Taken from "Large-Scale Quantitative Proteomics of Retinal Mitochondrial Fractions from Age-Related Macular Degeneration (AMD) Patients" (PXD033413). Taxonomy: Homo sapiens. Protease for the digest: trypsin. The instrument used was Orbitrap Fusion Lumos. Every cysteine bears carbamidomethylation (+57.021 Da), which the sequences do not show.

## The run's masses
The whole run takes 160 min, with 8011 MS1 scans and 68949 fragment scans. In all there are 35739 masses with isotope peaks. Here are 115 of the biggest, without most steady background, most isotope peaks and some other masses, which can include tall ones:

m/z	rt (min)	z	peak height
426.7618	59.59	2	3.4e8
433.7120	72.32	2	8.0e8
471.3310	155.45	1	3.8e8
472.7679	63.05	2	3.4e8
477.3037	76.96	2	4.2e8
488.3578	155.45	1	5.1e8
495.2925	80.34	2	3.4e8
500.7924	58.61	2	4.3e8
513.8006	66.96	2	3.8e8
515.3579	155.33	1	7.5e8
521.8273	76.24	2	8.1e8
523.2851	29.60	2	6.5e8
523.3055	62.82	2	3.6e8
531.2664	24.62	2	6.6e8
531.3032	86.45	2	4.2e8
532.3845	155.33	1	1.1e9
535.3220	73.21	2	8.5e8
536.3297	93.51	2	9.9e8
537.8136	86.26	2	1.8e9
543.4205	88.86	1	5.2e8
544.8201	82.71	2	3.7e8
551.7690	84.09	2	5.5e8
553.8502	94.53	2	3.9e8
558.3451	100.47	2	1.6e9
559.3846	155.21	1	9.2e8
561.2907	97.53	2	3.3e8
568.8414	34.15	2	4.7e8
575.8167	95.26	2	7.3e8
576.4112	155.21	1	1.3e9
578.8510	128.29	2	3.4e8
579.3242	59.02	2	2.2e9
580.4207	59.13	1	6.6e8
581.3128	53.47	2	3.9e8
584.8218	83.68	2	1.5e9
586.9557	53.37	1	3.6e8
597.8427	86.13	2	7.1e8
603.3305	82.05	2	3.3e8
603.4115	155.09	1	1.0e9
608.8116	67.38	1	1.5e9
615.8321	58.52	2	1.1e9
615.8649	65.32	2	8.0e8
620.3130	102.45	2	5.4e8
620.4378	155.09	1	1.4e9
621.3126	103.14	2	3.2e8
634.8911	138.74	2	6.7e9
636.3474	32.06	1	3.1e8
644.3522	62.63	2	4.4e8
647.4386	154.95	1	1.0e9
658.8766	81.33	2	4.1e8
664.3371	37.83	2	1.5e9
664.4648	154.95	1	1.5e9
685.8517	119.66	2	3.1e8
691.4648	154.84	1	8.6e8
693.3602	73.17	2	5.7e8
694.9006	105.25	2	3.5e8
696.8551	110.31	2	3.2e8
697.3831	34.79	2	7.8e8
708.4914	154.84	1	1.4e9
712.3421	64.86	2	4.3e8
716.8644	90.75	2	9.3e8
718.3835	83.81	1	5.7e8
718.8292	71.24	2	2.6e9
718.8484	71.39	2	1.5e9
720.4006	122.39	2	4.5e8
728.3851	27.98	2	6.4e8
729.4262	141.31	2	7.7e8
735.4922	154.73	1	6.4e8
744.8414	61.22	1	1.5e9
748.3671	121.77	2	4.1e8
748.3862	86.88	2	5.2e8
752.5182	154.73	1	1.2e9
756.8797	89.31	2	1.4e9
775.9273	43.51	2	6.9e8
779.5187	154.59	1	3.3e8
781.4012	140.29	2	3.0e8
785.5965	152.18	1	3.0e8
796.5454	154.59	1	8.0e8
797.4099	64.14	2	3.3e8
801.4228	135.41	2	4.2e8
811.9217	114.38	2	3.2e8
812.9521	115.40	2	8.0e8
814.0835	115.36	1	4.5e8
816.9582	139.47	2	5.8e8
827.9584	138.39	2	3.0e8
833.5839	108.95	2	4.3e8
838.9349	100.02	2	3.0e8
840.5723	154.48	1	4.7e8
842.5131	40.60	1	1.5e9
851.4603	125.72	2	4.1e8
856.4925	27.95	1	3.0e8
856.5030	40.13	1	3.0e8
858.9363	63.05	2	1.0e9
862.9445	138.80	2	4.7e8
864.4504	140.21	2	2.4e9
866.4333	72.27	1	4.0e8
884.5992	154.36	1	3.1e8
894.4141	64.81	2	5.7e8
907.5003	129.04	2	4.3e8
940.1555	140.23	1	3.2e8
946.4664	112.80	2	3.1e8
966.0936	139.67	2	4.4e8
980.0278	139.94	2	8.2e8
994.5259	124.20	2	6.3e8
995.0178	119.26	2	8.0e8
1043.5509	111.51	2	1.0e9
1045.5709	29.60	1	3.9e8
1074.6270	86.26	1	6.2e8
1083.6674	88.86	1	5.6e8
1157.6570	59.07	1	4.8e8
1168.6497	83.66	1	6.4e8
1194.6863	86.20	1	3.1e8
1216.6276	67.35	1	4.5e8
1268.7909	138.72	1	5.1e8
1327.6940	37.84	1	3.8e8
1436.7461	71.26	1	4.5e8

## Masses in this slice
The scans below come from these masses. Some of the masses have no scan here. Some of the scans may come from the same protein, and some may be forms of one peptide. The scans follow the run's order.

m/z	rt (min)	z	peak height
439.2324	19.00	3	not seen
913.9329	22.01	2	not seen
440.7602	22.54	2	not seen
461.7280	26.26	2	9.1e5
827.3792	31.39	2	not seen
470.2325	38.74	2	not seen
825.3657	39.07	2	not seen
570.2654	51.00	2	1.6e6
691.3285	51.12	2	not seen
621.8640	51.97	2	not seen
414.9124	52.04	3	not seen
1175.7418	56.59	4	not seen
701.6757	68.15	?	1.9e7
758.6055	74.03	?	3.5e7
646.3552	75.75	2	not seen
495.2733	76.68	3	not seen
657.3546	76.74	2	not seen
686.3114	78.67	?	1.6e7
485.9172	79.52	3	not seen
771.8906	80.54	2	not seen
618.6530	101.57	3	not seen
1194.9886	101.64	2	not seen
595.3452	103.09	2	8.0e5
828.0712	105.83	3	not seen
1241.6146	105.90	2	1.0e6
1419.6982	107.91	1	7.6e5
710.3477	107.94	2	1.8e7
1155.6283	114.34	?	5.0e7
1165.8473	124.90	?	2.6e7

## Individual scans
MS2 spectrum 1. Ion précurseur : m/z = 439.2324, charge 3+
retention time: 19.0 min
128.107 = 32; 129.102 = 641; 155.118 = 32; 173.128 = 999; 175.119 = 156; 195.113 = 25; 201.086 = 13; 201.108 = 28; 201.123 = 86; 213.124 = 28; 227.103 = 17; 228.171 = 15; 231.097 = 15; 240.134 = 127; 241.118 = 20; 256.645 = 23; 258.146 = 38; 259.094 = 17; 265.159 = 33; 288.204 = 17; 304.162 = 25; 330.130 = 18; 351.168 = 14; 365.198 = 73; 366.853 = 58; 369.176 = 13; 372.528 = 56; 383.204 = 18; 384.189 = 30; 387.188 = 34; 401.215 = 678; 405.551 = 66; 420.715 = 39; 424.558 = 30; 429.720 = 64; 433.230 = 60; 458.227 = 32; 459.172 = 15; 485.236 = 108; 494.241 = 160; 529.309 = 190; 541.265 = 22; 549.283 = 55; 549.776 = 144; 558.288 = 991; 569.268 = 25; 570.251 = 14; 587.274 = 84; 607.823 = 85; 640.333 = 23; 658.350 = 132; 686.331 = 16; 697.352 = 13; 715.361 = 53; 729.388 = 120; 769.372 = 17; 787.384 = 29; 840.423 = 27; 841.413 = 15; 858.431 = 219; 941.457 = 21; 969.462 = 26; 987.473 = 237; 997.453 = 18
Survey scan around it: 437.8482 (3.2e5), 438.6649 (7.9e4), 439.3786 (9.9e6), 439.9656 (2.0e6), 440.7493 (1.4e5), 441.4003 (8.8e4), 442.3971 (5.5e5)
Fragment assignments: y(1) +R (175.12), y(2) +E (304.16), y(3) +P (401.22), y(4) +K (529.31), y(4)(2+) (265.16), y(6) +AE (729.39), y(6)(2+) (365.20), y(7) +E (858.43), y(7)(2+) (429.72), y(8) +E (987.47), y(8)(2+) (494.24), y(9)(2+) +K (558.29), y(9)(3+) (372.53), y(10)(2+) +V (607.82), y(10)(3+) (405.55), b(2) +TV (201.12), b(7) (787.38), y(3)-H2O (383.20), y(3)-NH3 (384.19), y(4)-NH3(2+) (256.65), y(7)-H2O (840.42), y(7)-NH3 (841.41), y(7)-H2O(2+) (420.72), y(8)-H2O (969.46), y(8)-H2O(2+) (485.24), y(9)-H2O(2+) (549.28), y(9)-NH3(2+) (549.78), b(6)-H2O (640.33), b(7)-H2O (769.37), a(2) (173.13), precursor-H2O(3+) (433.23), precursor(2+) (658.35), internal-EA (201.09), internal-PE (227.10), internal-VK (228.17), internal-EE-CO (231.10), internal-KE-H2O (240.13), internal-KE (258.15), internal-EE (259.09), internal-EEA (330.13), internal-KEE-H2O (369.18), internal-KEE (387.19), internal-KEEA (458.23), internal-EEAE (459.17)
Call: TVKEEAEKPER
Conf.: 99%
Not ruled out: none

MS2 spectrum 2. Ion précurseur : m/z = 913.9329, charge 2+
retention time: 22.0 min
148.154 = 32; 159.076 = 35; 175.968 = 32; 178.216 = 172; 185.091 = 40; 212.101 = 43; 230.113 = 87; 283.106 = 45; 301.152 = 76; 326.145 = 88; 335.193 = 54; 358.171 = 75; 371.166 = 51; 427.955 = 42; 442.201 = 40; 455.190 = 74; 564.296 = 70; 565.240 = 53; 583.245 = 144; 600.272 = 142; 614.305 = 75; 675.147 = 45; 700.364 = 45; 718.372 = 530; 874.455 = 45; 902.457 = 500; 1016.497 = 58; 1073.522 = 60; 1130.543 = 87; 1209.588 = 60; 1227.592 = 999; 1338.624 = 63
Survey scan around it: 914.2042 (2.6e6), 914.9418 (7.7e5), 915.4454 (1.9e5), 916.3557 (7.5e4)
Fragment assignments: y(3) +TSK (335.19), y(6) +GAT (564.30), y(8) +PG (718.37), y(10) +PS (902.46), y(11) +N (1016.50), y(12) +G (1073.52), y(13) +G (1130.54), y(14) +P (1227.59), y(14)(2+) (614.31), b(2) +SA (159.08), b(3) +A (230.11), b(4) +A (301.15), b(5) +G (358.17), b(7) +NQ (600.27), y(8)-H2O (700.36), y(14)-H2O (1209.59), y(15)-NH3 (1338.62), b(3)-H2O (212.10), b(6)-NH3 (455.19), b(7)-NH3 (583.25), internal-PS (185.09), internal-PGGN (326.15), internal-AGNQ (371.17)
Call: SAAAGNQPGGNPSPGGATTSK
Conf.: 99%
Not ruled out: none

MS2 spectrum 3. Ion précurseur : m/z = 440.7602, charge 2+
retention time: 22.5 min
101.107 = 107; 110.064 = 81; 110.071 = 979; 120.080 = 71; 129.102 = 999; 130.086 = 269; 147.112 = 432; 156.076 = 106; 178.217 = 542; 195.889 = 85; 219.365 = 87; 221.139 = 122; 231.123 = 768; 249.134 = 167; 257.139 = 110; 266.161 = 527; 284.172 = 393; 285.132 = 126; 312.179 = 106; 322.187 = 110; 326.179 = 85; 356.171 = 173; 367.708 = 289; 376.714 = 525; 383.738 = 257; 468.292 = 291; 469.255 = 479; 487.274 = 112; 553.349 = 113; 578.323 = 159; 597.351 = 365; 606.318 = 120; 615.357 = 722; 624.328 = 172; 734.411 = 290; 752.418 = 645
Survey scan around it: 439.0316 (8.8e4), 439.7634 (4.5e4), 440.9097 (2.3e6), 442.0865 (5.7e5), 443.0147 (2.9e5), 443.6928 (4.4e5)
Fragment assignments: y(1) +K (147.11), y(2) +H (284.17), y(4) +AL (468.29), y(5) +F (615.36), y(6) +H (752.42), y(6)(2+) (376.71), b(2) +KH (266.16), b(5) +FAL (597.35), b(6) +H (734.41), b(6)(2+) (367.71), y(1)-H2O (129.10), y(1)-NH3 (130.09), b(2)-NH3 (249.13), a(1) (101.11), internal-HF-CO (257.14), internal-HF (285.13), internal-ALH (322.19), internal-HFA (356.17), internal-HFAL (469.26), imm(H) (110.07), imm(F) (120.08)
Call: KHFALHK
Conf.: 99%
Not ruled out: none

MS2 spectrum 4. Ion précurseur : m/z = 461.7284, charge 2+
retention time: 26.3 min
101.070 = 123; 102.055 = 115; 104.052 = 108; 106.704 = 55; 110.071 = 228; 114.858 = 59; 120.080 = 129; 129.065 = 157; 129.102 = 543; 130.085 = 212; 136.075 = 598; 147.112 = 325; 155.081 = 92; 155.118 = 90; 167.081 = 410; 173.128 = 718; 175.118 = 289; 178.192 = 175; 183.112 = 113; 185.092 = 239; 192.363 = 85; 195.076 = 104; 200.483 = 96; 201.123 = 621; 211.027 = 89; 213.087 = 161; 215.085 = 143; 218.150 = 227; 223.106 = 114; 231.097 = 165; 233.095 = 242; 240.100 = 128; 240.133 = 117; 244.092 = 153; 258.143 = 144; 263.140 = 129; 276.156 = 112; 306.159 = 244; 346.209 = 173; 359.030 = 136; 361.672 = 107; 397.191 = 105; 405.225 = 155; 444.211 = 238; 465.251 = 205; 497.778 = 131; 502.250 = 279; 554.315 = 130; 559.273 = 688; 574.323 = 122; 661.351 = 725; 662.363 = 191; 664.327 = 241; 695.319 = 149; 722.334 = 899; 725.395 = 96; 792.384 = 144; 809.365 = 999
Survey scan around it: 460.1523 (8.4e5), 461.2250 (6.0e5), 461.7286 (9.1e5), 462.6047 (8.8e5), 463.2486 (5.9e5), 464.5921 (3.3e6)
Fragment assignments: y(1) +K (147.11), y(2) +E (276.16), y(4) +PE (502.25), y(5) +G (559.27), y(6) +Y (722.33), y(6)(2+) (361.67), y(7) +S (809.37), b(2) +LS (201.12), y(1)-H2O (129.10), y(1)-NH3 (130.09), y(2)-H2O (258.14), b(2)-H2O (183.11), a(2) (173.13), internal-GP (155.08), imm(E) (102.06), imm(Y) (136.08)
Call: LSYGPEEK
Conf.: 99%
Not ruled out: none

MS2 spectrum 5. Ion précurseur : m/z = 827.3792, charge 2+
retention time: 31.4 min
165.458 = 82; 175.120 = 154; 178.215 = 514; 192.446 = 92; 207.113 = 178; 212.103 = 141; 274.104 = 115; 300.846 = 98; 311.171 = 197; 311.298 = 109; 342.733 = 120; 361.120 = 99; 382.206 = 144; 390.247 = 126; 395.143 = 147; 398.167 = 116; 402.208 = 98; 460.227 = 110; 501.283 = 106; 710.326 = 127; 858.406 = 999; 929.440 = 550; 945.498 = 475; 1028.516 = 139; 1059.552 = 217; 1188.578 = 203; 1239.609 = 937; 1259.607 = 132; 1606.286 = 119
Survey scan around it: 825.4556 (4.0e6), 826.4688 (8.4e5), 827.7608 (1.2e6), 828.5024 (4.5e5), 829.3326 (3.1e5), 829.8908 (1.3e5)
Fragment assignments: y(1) +R (175.12), y(3) +SK (390.25), y(8) (945.50), y(9) +N (1059.55), y(10) +E (1188.58), y(11) +A (1259.61), y(12)(2+) +C (710.33), b(3) +SFC (395.14), a(2) (207.11), internal-CAE (361.12)
Call: SFCAENPEETVSKR
Conf.: 99%
Not ruled out: none
Probable second peptide in the scan: TDGAAPNVAPSDVGGGGGR (2+, m/z 827.89): b(3) (274.10), y(6) (460.23), y(10) (858.41), y(11) (929.44), y(12) (1028.52), y(14) (1239.61)

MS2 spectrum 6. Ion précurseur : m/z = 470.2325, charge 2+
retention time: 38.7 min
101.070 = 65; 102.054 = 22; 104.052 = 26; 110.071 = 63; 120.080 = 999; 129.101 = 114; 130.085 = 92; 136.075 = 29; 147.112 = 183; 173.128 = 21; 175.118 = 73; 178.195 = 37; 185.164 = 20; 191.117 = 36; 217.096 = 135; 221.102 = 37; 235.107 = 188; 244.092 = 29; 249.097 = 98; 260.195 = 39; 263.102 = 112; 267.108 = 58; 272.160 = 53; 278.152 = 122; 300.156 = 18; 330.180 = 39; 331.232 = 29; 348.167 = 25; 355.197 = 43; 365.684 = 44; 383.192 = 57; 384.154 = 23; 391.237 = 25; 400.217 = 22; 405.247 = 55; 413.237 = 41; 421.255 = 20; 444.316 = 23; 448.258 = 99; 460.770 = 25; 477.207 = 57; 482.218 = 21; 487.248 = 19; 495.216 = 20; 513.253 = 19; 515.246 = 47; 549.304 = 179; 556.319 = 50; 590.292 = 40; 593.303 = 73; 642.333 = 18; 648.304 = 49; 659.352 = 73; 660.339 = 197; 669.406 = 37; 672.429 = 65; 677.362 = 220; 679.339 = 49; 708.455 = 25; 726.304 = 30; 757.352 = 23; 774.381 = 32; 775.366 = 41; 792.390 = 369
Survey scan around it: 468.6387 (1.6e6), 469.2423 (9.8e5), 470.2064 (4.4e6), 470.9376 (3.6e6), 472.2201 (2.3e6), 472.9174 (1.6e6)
Fragment assignments: y(1) +K (147.11), y(2) +M (278.15), y(3) +L (391.24), y(4) +G (448.26), y(5) +T (549.30), y(6) +Q (677.36), y(7) +D (792.39), b(2) +FD (263.10), y(1)-H2O (129.10), y(1)-NH3 (130.09), y(6)-H2O (659.35), y(6)-NH3 (660.34), y(6)-H2O(2+) (330.18), y(7)-H2O (774.38), y(7)-NH3 (775.37), a(2) (235.11), internal-DQ (244.09), internal-TGL (272.16), internal-QTGL (400.22), imm(Q) (101.07), imm(M) (104.05), imm(F) (120.08)
Call: FDQTGLMK
Conf.: 99%
Not ruled out: none

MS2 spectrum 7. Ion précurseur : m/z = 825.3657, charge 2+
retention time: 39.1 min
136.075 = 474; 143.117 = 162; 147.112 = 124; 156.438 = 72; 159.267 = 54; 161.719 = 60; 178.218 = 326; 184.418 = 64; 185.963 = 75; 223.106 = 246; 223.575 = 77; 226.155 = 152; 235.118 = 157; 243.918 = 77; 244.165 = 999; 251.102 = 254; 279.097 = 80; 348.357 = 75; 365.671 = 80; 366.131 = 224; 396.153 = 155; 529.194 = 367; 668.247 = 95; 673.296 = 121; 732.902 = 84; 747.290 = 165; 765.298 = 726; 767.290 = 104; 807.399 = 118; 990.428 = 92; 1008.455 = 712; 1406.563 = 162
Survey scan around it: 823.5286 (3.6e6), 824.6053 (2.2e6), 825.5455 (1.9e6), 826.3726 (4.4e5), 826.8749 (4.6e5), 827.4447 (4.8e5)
Fragment assignments: y(1) +K (147.11), y(2) +P (244.17), y(6) (673.30), y(9) +PHT (1008.46), b(2) +YS (251.10), b(4) +YD (529.19), b(12) (1406.56), y(2)-H2O (226.16), b(3)-H2O (396.15), a(2) (223.11), internal-PH (235.12), internal-YD (279.10), internal-SYD (366.13), imm(Y) (136.08)
Call: YSYDIPHTCGPDPK
Conf.: 90%
Not ruled out: none

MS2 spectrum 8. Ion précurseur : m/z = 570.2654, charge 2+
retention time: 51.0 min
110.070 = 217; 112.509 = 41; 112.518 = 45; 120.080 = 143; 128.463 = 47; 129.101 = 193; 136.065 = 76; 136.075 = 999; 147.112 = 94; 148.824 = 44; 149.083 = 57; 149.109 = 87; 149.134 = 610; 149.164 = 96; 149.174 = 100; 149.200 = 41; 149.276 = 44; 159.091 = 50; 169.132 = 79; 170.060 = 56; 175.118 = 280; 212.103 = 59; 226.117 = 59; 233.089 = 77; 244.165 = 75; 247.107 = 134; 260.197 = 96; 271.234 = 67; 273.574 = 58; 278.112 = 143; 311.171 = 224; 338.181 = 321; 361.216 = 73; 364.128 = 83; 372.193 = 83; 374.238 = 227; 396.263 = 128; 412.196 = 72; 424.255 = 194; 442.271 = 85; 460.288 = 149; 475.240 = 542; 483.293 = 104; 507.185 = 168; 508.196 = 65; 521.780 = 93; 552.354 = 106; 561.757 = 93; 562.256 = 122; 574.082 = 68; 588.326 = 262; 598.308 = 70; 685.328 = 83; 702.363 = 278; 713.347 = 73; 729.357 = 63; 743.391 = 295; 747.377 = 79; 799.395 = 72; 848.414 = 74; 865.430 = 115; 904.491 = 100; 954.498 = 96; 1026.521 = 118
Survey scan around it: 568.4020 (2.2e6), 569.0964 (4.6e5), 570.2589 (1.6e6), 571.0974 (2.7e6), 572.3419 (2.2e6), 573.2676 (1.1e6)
Fragment assignments: y(1) +R (175.12), y(2) +Y (338.18), y(3) +H (475.24), y(4) +L (588.33), y(5) +N (702.36), y(6) +Y (865.43), y(6)-NH3 (848.41), a(2) (247.11), precursor-NH3(2+) (561.76), imm(H) (110.07), imm(Y) (136.08), precursor-NH3(2+) M+1 (562.26)
Call: (pyro)-QYYNLHYR
Conf.: 99%
Not ruled out: none

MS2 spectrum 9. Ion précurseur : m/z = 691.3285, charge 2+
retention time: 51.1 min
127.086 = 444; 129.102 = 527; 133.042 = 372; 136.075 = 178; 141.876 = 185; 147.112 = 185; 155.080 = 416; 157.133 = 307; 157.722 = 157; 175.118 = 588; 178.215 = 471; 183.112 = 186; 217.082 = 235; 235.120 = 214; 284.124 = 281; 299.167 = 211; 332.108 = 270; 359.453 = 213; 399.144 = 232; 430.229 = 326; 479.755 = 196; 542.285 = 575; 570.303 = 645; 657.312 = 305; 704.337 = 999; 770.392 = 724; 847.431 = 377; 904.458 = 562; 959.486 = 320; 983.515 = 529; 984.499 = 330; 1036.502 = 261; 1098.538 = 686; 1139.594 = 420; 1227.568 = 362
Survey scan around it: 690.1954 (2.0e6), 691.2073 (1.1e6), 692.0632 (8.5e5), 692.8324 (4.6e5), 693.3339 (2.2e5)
Fragment assignments: y(1) +R (175.12), y(4) +HMV (542.29), y(5) +D (657.31), y(6) +L (770.39), y(9) +GGV (983.52), y(10) +D (1098.54), y(11) +E (1227.57), b(2) +GP (155.08), b(3) +E (284.12), b(4) +D (399.14), a(2) (127.09)
Call: GPEDGGVLDHMVR
Conf.: 99%
Not ruled out: none

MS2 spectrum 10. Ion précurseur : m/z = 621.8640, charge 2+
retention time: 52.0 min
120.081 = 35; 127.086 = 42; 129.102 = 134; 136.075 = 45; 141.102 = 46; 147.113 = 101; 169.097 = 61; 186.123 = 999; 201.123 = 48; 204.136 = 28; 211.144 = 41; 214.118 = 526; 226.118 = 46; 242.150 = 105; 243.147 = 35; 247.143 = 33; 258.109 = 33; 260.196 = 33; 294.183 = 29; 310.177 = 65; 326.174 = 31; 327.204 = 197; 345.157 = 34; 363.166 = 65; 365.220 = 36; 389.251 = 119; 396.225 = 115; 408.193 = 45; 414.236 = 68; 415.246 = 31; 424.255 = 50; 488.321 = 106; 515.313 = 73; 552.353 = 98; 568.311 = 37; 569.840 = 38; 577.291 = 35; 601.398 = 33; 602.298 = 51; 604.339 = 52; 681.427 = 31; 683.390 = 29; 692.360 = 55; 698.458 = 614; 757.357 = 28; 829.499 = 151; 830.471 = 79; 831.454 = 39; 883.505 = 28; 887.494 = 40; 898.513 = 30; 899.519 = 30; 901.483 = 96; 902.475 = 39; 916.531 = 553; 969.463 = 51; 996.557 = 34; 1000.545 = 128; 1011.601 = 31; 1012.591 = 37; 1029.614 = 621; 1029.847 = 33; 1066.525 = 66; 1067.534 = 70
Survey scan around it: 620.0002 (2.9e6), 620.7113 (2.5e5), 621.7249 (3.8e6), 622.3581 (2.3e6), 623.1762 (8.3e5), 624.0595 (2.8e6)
Fragment assignments: y(1) +K (147.11), y(3) +NK (389.25), y(4) +V (488.32), y(5) +I (601.40), y(6) +P (698.46), y(7) +M (829.50), y(8) +S (916.53), y(9) +L (1029.61), y(9)(2+) (515.31), b(2) +NV (214.12), b(3) +L (327.20), b(4) +S (414.24), y(1)-H2O (129.10), y(6)-NH3 (681.43), y(8)-H2O (898.51), y(9)-H2O (1011.60), y(9)-NH3 (1012.59), b(3)-NH3 (310.18), b(4)-H2O (396.23), a(2) (186.12), internal-LS (201.12), internal-PI (211.14), internal-NK (243.15), internal-PIVN (424.26), internal-PIVNK (552.35), y(8)-H2O M+1 (899.52)
Call: NVLSMPIVNKK
Conf.: 99%
Not ruled out: none

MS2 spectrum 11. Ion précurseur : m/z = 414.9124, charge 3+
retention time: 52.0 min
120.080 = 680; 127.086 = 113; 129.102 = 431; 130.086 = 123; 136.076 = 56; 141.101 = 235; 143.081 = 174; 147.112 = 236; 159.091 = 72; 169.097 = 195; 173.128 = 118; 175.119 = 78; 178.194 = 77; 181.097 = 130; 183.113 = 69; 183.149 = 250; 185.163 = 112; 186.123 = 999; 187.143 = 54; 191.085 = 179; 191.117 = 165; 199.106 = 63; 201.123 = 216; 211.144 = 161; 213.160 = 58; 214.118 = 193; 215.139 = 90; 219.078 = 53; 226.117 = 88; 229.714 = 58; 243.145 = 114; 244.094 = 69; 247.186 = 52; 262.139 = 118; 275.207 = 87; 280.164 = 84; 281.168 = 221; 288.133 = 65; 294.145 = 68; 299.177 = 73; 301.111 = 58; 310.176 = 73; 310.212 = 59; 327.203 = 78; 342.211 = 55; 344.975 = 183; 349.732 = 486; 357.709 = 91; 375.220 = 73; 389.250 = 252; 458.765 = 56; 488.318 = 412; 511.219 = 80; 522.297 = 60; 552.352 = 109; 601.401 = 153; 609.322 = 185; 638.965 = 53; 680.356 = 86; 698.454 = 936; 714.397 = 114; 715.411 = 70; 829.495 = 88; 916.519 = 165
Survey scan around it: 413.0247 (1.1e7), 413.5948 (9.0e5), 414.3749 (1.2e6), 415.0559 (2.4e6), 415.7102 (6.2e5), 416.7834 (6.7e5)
Same neutral mass as scan 10, at another charge and at about the same time. Shared peaks include that scan's b(3), y(1), y(3), y(4), y(5), y(6), y(7) and y(8).
Fragment assignments: y(1) +K (147.11), y(2) +K (275.21), y(3) +N (389.25), y(4) +V (488.32), y(5) +I (601.40), y(6) +P (698.45), y(6)(2+) (349.73), y(7) +M (829.50), y(8) +S (916.52), y(8)(2+) (458.77), b(2) +NV (214.12), b(3) +L (327.20), y(1)-H2O (129.10), y(1)-NH3 (130.09), b(3)-NH3 (310.18), a(2) (186.12), internal-LS-CO (173.13), internal-LS-H2O (183.11), internal-PI-CO (183.15), internal-VL-CO (185.16), internal-SM-CO (191.09), internal-LS (201.12), internal-PI (211.14), internal-VL (213.16), internal-SM (219.08), internal-NK (243.15), internal-PIV (310.21), internal-VNK (342.21), internal-PIVNK (552.35)
Call: NVLSMPIVNKK
Conf.: 99%
Not ruled out: none

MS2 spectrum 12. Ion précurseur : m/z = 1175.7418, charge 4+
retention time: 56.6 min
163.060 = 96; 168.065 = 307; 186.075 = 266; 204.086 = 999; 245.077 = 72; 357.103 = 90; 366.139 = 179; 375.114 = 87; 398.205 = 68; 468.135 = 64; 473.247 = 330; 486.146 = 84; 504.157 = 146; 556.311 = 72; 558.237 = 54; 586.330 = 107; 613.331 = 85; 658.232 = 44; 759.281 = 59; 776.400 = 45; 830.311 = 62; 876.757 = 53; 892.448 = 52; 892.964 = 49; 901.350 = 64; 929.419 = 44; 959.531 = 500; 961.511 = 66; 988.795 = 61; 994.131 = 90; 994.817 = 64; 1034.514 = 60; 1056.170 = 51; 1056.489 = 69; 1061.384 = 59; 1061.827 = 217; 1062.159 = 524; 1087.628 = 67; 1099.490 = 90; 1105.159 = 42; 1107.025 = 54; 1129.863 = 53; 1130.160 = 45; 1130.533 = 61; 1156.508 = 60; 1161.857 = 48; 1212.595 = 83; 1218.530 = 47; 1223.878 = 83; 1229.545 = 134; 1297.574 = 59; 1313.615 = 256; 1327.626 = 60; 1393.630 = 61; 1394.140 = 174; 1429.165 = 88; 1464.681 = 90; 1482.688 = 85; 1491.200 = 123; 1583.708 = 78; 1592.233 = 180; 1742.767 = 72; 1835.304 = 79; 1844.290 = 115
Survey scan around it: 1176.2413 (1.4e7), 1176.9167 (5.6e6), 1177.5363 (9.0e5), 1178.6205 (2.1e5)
Fragment assignments: y(4) (473.25), y(5) +I (586.33), y(8) +PLY (959.53), y(9) +K (1087.63), y(15)(2+) (892.45), y(17)(2+) +FH (1034.51), y(23)(2+) (1327.63), y(27)(3+) (994.13), b(4) (375.11), b(5) +E (504.16), b(7) +PG (658.23), b(8) +T (759.28), b(9) +A (830.31), b(10) +A (901.35), b(11) +C (1061.38), b(4)-H2O (357.10), b(5)-H2O (486.15), HexNAc-2H2O oxonium (168.07), HexNAc-H2O oxonium (186.08), HexNAc oxonium (204.09), HexHexNAc oxonium (366.14), Y0(3+) (1161.86), Y1(3+) (1229.55), internal-DE (245.08), internal-PGTAA (398.21), internal-PGTAAC (558.24)
Call: DGSDEPGTAACPN(HexNAc2Hex5)GSFHCTNTGYKPLYIPSNR
Conf.: 90%
Not ruled out: none

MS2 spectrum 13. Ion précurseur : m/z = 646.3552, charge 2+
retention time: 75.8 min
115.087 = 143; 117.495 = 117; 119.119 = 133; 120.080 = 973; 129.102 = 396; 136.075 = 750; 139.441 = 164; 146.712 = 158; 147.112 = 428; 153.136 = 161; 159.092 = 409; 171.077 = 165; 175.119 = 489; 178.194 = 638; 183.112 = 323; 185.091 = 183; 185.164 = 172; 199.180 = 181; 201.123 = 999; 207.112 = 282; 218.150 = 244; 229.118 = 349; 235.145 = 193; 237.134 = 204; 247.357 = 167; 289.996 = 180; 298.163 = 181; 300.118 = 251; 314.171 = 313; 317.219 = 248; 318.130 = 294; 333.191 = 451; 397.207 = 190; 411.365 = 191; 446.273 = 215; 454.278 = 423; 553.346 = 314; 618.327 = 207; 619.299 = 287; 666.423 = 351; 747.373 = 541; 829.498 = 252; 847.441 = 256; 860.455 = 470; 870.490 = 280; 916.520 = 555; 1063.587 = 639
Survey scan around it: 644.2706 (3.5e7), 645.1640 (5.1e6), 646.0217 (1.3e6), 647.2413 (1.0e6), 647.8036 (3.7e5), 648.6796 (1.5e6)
Fragment assignments: y(1) +K (147.11), y(2) +A (218.15), y(3) +V (317.22), y(4) +H (454.28), y(5) +V (553.35), y(6) +L (666.42), y(7) +Y (829.50), y(8) +S (916.52), y(9) +F (1063.59), b(2) +EV (229.12), y(1)-H2O (129.10), a(2) (201.12), internal-VH (237.13), imm(F) (120.08), imm(Y) (136.08)
Call: EVFSYLVHVAK
Conf.: 99%
Not ruled out: none

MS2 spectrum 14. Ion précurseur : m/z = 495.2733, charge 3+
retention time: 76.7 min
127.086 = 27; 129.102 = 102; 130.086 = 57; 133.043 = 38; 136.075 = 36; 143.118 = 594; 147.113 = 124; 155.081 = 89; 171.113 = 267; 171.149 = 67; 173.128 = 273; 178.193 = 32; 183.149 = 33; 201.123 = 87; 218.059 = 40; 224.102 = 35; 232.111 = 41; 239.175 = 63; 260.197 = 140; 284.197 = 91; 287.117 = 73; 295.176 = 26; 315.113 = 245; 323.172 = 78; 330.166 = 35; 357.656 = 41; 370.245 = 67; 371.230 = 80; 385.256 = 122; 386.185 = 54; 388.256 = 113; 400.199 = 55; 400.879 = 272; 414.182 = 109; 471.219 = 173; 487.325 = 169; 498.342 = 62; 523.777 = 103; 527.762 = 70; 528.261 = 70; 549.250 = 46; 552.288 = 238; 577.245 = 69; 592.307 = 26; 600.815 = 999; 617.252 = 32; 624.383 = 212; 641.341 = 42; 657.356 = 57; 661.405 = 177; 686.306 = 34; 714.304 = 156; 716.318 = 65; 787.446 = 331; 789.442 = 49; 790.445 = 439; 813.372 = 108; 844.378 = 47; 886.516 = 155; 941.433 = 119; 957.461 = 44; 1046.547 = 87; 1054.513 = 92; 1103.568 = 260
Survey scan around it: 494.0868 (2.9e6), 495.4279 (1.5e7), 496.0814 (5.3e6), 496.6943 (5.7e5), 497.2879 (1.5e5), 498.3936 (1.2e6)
Fragment assignments: y(1) +K (147.11), y(2) +L (260.20), y(3) +Q (388.26), y(4) +V (487.33), y(5) +H (624.38), y(6) +Y (787.45), y(7) +V (886.52), y(8) +C (1046.55), y(8)(2+) (523.78), y(9) +G (1103.57), y(9)(2+) (552.29), y(10)(2+) +P (600.82), y(10)(3+) (400.88), y(11)(2+) +L (657.36), b(2) +GL (171.11), b(3) +L (284.20), y(1)-H2O (129.10), y(1)-NH3 (130.09), y(3)-H2O (370.25), y(3)-NH3 (371.23), y(10)-NH3(2+) (592.31), a(2) (143.12), internal-PG-CO (127.09), internal-PG (155.08), internal-GC (218.06), internal-PGC (315.11), internal-VYH (400.20), internal-PGCV (414.18), internal-YHVQ (528.26), internal-PGCVY (577.25), internal-PGCVYH (714.30), imm(C(cam)) (133.04), imm(Y) (136.08)
Call: GLLPGCVYHVQLK
Conf.: 99%
Not ruled out: none
Probable second peptide in the scan: SLEYLPLR (2+, m/z 495.78): b(2) (201.12), b(3) (330.17), y(3) (385.26), y(4) (498.34), y(5) (661.41), y(6) (790.45)

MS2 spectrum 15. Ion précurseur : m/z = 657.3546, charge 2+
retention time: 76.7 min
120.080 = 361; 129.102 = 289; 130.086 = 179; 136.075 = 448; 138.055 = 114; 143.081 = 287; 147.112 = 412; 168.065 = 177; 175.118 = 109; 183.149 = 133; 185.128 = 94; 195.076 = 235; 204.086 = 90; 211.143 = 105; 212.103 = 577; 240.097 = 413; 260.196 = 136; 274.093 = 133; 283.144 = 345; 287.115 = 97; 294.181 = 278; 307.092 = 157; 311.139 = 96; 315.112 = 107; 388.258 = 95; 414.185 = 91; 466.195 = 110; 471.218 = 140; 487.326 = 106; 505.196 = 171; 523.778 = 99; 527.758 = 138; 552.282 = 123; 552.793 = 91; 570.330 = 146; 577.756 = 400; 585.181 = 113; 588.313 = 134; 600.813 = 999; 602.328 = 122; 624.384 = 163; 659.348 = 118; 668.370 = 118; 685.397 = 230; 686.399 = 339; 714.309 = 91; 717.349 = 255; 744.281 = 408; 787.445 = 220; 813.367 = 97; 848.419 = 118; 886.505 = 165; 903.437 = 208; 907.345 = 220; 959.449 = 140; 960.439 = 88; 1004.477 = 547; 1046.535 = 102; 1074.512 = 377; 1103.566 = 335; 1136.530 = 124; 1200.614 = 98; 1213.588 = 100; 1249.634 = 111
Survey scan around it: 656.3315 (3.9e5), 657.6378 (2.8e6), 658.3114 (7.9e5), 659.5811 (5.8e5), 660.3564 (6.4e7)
Against scan 14, this peptide measures about 170.10 Da lighter. Recurring here: that scan's y(5), y(6), y(7), y(8), y(8)(2+), y(9), y(9)(2+) and y(10)(2+).
Fragment assignments: y(1) +K (147.11), y(2) +L (260.20), y(3) +Q (388.26), y(4) +V (487.33), y(5) +H (624.38), y(6) +Y (787.45), y(7) +V (886.51), y(8) +C (1046.54), y(8)(2+) (523.78), y(9) +G (1103.57), y(9)(2+) (552.28), y(10) +P (1200.61), y(10)(2+) (600.81), b(2) +LP (211.14), b(9)(2+) (527.76), y(1)-H2O (129.10), y(1)-NH3 (130.09), a(2) (183.15), internal-PGC (315.11), imm(Y) (136.08)
Call: LPGCVYHVQLK
Conf.: 99%
Not ruled out: none

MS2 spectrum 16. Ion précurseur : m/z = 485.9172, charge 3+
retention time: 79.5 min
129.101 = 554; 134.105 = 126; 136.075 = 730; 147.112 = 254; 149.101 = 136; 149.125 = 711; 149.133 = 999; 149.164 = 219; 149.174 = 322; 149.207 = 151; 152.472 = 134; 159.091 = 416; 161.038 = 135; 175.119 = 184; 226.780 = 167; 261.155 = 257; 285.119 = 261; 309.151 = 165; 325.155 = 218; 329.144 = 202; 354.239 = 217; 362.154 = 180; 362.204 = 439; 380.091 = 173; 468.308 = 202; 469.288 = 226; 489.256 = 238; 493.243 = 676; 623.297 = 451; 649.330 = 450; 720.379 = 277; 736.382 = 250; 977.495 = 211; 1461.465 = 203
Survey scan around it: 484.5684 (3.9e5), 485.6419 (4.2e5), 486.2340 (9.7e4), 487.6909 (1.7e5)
Fragment assignments: y(1) +K (147.11), y(2) +N (261.16), y(3) +T (362.20), y(4) +M (493.24), y(6) +GV (649.33), y(7) +A (720.38), b(5) (623.30), b(6) +I (736.38), y(1)-H2O (129.10), imm(W) (159.09)
Call: WAHLDIAGVMTNK
Conf.: 99%
Not ruled out: none

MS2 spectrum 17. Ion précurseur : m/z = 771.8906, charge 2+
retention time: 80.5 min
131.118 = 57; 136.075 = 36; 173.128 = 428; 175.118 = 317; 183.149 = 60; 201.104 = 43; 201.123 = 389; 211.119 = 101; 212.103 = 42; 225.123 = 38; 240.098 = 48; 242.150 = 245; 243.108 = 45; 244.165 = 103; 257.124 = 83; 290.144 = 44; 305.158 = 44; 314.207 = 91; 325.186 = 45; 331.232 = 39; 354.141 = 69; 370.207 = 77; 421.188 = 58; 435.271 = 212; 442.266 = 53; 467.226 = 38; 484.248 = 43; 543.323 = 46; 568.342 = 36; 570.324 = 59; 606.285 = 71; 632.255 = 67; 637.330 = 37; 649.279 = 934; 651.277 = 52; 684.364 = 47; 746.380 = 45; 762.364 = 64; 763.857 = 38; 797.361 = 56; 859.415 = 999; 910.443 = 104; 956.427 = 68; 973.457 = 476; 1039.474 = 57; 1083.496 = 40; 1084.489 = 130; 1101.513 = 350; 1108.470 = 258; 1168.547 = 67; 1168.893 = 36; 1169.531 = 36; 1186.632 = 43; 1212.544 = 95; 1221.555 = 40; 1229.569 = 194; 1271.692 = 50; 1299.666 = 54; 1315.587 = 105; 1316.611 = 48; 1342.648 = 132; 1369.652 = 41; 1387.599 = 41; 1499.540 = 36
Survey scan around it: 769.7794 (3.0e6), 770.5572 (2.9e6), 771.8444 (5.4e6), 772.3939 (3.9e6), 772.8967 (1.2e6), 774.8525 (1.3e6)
Fragment assignments: y(1) +R (175.12), y(2) +D (290.14), y(3) +M (421.19), y(5) +PM (649.28), y(6) +I (762.36), y(7) +P (859.42), y(8) +N (973.46), y(9) +Q (1101.51), y(10) +Q (1229.57), y(11) +L (1342.65), b(2) +TV (201.12), b(3) +L (314.21), b(4) +Q (442.27), b(5) +Q (570.32), b(6) +N (684.36), y(5)-NH3 (632.26), y(8)-NH3 (956.43), y(9)-H2O (1083.50), y(9)-NH3 (1084.49), y(10)-NH3 (1212.54), y(10)-H2O(2+) (606.29), a(2) (173.13), internal-NP (212.10), internal-LQ (242.15), internal-QN (243.11), internal-QQ (257.12), internal-NPI (325.19), internal-LQQ (370.21), internal-LQQN (484.25)
Call: TVLQQNPIPMMDR
Conf.: 99%
Not ruled out: none
Probable second peptide in the scan: ARFEELCSDLFR (2+, m/z 771.87): y(3) (435.27), y(5) (637.33), b(6) (746.38), y(6) (797.36), y(7) (910.44), b(9) (1108.47), b(10) (1221.56)

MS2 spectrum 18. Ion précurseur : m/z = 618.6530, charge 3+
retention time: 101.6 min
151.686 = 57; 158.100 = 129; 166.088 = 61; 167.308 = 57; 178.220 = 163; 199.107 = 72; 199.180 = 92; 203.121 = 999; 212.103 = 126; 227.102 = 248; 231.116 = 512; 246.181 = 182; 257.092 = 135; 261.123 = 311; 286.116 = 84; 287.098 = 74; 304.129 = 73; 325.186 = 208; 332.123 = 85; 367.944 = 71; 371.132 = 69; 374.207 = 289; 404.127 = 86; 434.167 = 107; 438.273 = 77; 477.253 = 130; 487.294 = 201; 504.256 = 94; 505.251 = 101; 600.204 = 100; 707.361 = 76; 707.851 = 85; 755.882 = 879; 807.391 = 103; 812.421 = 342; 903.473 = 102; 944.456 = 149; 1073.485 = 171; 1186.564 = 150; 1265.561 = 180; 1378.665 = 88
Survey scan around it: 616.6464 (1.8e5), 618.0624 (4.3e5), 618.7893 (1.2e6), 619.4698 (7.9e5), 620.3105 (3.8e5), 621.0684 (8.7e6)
Fragment assignments: y(2) +VK (246.18), y(7) (807.39), y(8) +H (944.46), y(9) +E (1073.49), y(10) +L (1186.56), y(12)(2+) +NL (707.36), y(13)(2+) +P (755.88), y(13)(3+) (504.26), y(14)(2+) +L (812.42), b(2) +MV (231.12), a(2) (203.12), internal-PN (212.10), internal-LPN (325.19), internal-LPNL (438.27)
Call: MVLPNLLEHETMAEVK
Conf.: 99%
Not ruled out: none

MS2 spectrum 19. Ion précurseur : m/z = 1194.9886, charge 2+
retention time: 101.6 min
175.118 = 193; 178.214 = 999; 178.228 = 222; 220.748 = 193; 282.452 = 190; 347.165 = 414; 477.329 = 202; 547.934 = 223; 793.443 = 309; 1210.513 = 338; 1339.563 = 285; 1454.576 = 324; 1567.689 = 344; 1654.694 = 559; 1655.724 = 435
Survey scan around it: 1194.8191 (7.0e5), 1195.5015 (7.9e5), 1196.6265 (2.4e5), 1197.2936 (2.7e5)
Fragment assignments: y(1) +R (175.12), y(3) +GD (347.17), y(10) (1210.51), y(11) +E (1339.56), y(12) +D (1454.58), y(13) +L (1567.69), y(14) +S (1654.69)
Call: TGMDCGLSLDEDNMEFQVGDR
Conf.: 90%
Not ruled out: none

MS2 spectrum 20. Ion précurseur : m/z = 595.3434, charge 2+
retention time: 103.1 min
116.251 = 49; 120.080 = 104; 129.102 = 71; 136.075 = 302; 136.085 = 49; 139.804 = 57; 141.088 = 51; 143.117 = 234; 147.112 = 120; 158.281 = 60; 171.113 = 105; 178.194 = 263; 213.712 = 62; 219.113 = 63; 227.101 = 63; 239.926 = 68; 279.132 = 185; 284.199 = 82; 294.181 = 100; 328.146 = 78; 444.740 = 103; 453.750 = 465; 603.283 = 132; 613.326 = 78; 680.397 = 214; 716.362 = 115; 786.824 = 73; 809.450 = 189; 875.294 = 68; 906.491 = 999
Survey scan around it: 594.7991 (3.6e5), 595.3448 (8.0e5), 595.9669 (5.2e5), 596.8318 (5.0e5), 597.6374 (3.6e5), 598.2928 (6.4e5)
Fragment assignments: y(1) +K (147.11), y(2) +F (294.18), y(6) (680.40), y(8) +PE (906.49), y(8)(2+) (453.75), b(2) +GI (171.11), b(3) +I (284.20), y(1)-H2O (129.10), y(8)-H2O(2+) (444.74), a(2) (143.12), internal-PE (227.10), imm(F) (120.08)
Call: GIIPETATLFK
Conf.: 99%
Not ruled out: none

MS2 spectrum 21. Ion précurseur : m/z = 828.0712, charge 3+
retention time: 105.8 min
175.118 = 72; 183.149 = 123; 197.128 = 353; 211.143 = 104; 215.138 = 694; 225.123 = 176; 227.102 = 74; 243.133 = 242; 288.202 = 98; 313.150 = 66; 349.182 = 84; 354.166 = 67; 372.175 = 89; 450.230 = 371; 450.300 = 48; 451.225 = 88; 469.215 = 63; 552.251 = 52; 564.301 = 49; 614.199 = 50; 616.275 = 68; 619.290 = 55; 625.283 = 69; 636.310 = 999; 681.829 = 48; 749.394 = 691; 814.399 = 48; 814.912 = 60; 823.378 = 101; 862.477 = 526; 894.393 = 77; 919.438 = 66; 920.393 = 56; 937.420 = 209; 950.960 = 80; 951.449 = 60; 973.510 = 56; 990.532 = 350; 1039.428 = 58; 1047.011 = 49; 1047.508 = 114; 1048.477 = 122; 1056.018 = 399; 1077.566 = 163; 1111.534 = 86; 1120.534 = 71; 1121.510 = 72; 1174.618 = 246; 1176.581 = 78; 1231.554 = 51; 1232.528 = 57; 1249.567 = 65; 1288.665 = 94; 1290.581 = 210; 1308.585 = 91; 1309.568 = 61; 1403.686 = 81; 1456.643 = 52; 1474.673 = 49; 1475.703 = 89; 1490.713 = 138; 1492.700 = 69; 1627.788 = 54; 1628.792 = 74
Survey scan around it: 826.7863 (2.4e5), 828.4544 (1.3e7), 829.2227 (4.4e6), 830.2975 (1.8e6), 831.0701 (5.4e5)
Fragment assignments: y(1) +R (175.12), y(3) +SS (349.18), y(4) +T (450.23), y(5) +W (636.31), y(6) +I (749.39), y(7) +L (862.48), y(8) +Q (990.53), y(9) +S (1077.57), y(10) +P (1174.62), y(11) +N (1288.67), y(12) +D (1403.69), y(13) +S (1490.71), y(14) +H (1627.79), y(14)(2+) (814.40), y(16)(2+) +LC (950.96), y(18)(2+) +PL (1056.02), y(19)(2+) +E (1120.53), b(2) +EL (243.13), b(3) +E (372.18), b(11) (1308.59), y(8)-NH3 (973.51), y(18)-H2O(2+) (1047.01), y(18)-NH3(2+) (1047.51), y(19)-H2O(2+) (1111.53), b(2)-H2O (225.12), b(3)-H2O (354.17), b(5)-H2O (564.30), b(11)-H2O (1290.58), b(13)-H2O (1474.67), a(2) (215.14), internal-PL-CO (183.15), internal-PL (211.14), internal-EP (227.10), internal-PSQ (313.15), y(14) M+1 (1628.79)
Call: ELEPLLCHSDNPSQLIWTSSR
Conf.: 99%
Not ruled out: none

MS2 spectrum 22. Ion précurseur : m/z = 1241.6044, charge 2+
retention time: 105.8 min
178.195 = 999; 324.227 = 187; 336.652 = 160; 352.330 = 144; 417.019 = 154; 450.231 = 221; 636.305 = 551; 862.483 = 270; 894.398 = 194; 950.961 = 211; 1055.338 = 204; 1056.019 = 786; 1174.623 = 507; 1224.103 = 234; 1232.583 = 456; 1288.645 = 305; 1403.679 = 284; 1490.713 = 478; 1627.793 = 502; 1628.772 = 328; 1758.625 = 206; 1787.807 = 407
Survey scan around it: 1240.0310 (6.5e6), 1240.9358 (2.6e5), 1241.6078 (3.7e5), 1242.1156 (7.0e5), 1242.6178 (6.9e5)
The same neutral mass as scan 21, in a different charge state and at about the same time. Recurring here: scan 21's y(7), y(10), y(11), y(12), y(13), y(14), y(16)(2+) and y(18)(2+).
Fragment assignments: y(4) (450.23), y(5) +W (636.31), y(7) +LI (862.48), y(10) +PSQ (1174.62), y(11) +N (1288.65), y(12) +D (1403.68), y(13) +S (1490.71), y(14) +H (1627.79), y(15) +C (1787.81), y(15)(2+) (894.40), y(16)(2+) +L (950.96), y(18)(2+) +PL (1056.02), precursor-H2O(2+) (1232.58), internal-PLL (324.23)
Call: ELEPLLCHSDNPSQLIWTSSR
Conf.: 99%
Not ruled out: none

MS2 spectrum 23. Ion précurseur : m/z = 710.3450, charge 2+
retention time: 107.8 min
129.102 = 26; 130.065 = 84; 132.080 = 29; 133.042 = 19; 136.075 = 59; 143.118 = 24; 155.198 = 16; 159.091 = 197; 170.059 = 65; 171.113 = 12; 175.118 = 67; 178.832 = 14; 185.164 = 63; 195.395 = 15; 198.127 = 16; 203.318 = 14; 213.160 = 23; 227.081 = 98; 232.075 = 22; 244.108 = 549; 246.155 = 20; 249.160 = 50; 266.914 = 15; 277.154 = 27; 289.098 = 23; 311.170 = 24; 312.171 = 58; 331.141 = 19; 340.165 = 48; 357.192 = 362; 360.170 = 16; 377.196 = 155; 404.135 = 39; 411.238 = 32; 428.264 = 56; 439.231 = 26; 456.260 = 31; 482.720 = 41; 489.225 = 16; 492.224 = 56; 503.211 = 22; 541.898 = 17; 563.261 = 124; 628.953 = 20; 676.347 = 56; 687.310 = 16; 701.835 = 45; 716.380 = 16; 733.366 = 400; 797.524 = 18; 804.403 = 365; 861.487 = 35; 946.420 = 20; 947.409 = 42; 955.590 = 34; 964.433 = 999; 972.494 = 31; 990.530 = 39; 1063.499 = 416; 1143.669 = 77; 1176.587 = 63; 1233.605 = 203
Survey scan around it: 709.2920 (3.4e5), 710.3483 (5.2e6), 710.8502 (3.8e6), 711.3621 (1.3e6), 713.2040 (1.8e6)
Fragment assignments: y(1) +R (175.12), y(2) +A (246.16), y(3) +M (377.20), y(4) +D (492.22), y(5) +A (563.26), y(6) +L (676.35), y(7) +G (733.37), y(8) +A (804.40), y(9) +C (964.43), y(9)(2+) (482.72), y(10) +V (1063.50), y(11) +L (1176.59), y(12) +G (1233.61), b(2) +WG (244.11), b(3) +L (357.19), b(4) +V (456.26), y(3)-NH3 (360.17), y(9)-H2O (946.42), y(9)-NH3 (947.41), a(4) (428.26), precursor-NH3(2+) (701.84), internal-GL-CO (143.12), internal-GL (171.11), internal-LV-CO (185.16), internal-LV (213.16), internal-CA (232.08), internal-CAG (289.10), internal-VCA (331.14), imm(C(cam)) (133.04), imm(W) (159.09)
Call: WGLVCAGLADMAR
Conf.: 99%
Not ruled out: none

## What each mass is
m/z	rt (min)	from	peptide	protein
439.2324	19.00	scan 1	TVKEEAEKPER	PRKCSH
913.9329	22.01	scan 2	SAAAGNQPGGNPSPGGATTSK	PDE6A
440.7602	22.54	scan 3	KHFALHK	MAN2A1
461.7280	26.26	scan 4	LSYGPEEK	AASS
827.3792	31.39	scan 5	SFCAENPEETVSKR	ARR3
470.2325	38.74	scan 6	FDQTGLMK	MAN2A1
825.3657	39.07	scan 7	YSYDIPHTCGPDPK	MAN2A1
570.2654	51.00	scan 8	(pyro)-QYYNLHYR	PDE6A
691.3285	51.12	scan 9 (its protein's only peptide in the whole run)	GPEDGGVLDHMVR	ANKRD33B (rests on one peptide)
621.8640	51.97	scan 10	NVLSMPIVNKK	PDE6A (or a close relative)
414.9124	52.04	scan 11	NVLSMPIVNKK	PDE6A (or a close relative)
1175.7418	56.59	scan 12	DGSDEPGTAACPN(HexNAc2Hex5)GSFHCTNTGYKPLYIPSNR	PRKCSH
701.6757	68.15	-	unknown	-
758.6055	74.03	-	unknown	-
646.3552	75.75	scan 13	EVFSYLVHVAK	PLCE1
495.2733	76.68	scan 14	GLLPGCVYHVQLK	NOMO2 (or a close relative)
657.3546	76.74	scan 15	LPGCVYHVQLK	NOMO2 (or a close relative)
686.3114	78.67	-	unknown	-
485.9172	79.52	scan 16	WAHLDIAGVMTNK	LAP3
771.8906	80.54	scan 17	TVLQQNPIPMMDR	PDE6A
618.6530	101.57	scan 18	MVLPNLLEHETMAEVK	SFRP1
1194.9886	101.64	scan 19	TGMDCGLSLDEDNMEFQVGDR	MTIF2
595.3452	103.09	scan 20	GIIPETATLFK	PIK3C3
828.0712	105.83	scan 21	ELEPLLCHSDNPSQLIWTSSR	HSD17B7
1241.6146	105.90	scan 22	ELEPLLCHSDNPSQLIWTSSR	HSD17B7
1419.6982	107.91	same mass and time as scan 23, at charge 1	WGLVCAGLADMAR	MPC2
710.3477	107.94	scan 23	WGLVCAGLADMAR	MPC2
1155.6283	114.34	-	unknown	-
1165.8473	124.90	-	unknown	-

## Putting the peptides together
- Scans 1 and 12: 2 peptides of Glucosidase 2 subunit beta (PRKCSH, P14314). These scans cover residues 60-91 and 178-188 of its 528 residues.
- Scans 2, 8, 10, 11 and 17: 4 peptides of Rod cGMP-specific 3',5'-cyclic phosphodiesterase subunit alpha (PDE6A, P16499). These scans cover residues 22-29, 384-394, 751-763 and 835-855 of its 860 residues. 1 of the peptides could also come from a close relative.
- Scans 3, 6 and 7: 3 peptides of Alpha-mannosidase 2 (MAN2A1, Q16706). These scans cover residues 320-326, 352-365 and 769-776 of its 1144 residues.
- Scans 14 and 15: 2 peptides of BOS complex subunit NOMO2 (NOMO2, Q5JPE7). These scans cover residues 1007-1019 of its 1267 residues. Each could also come from a close relative.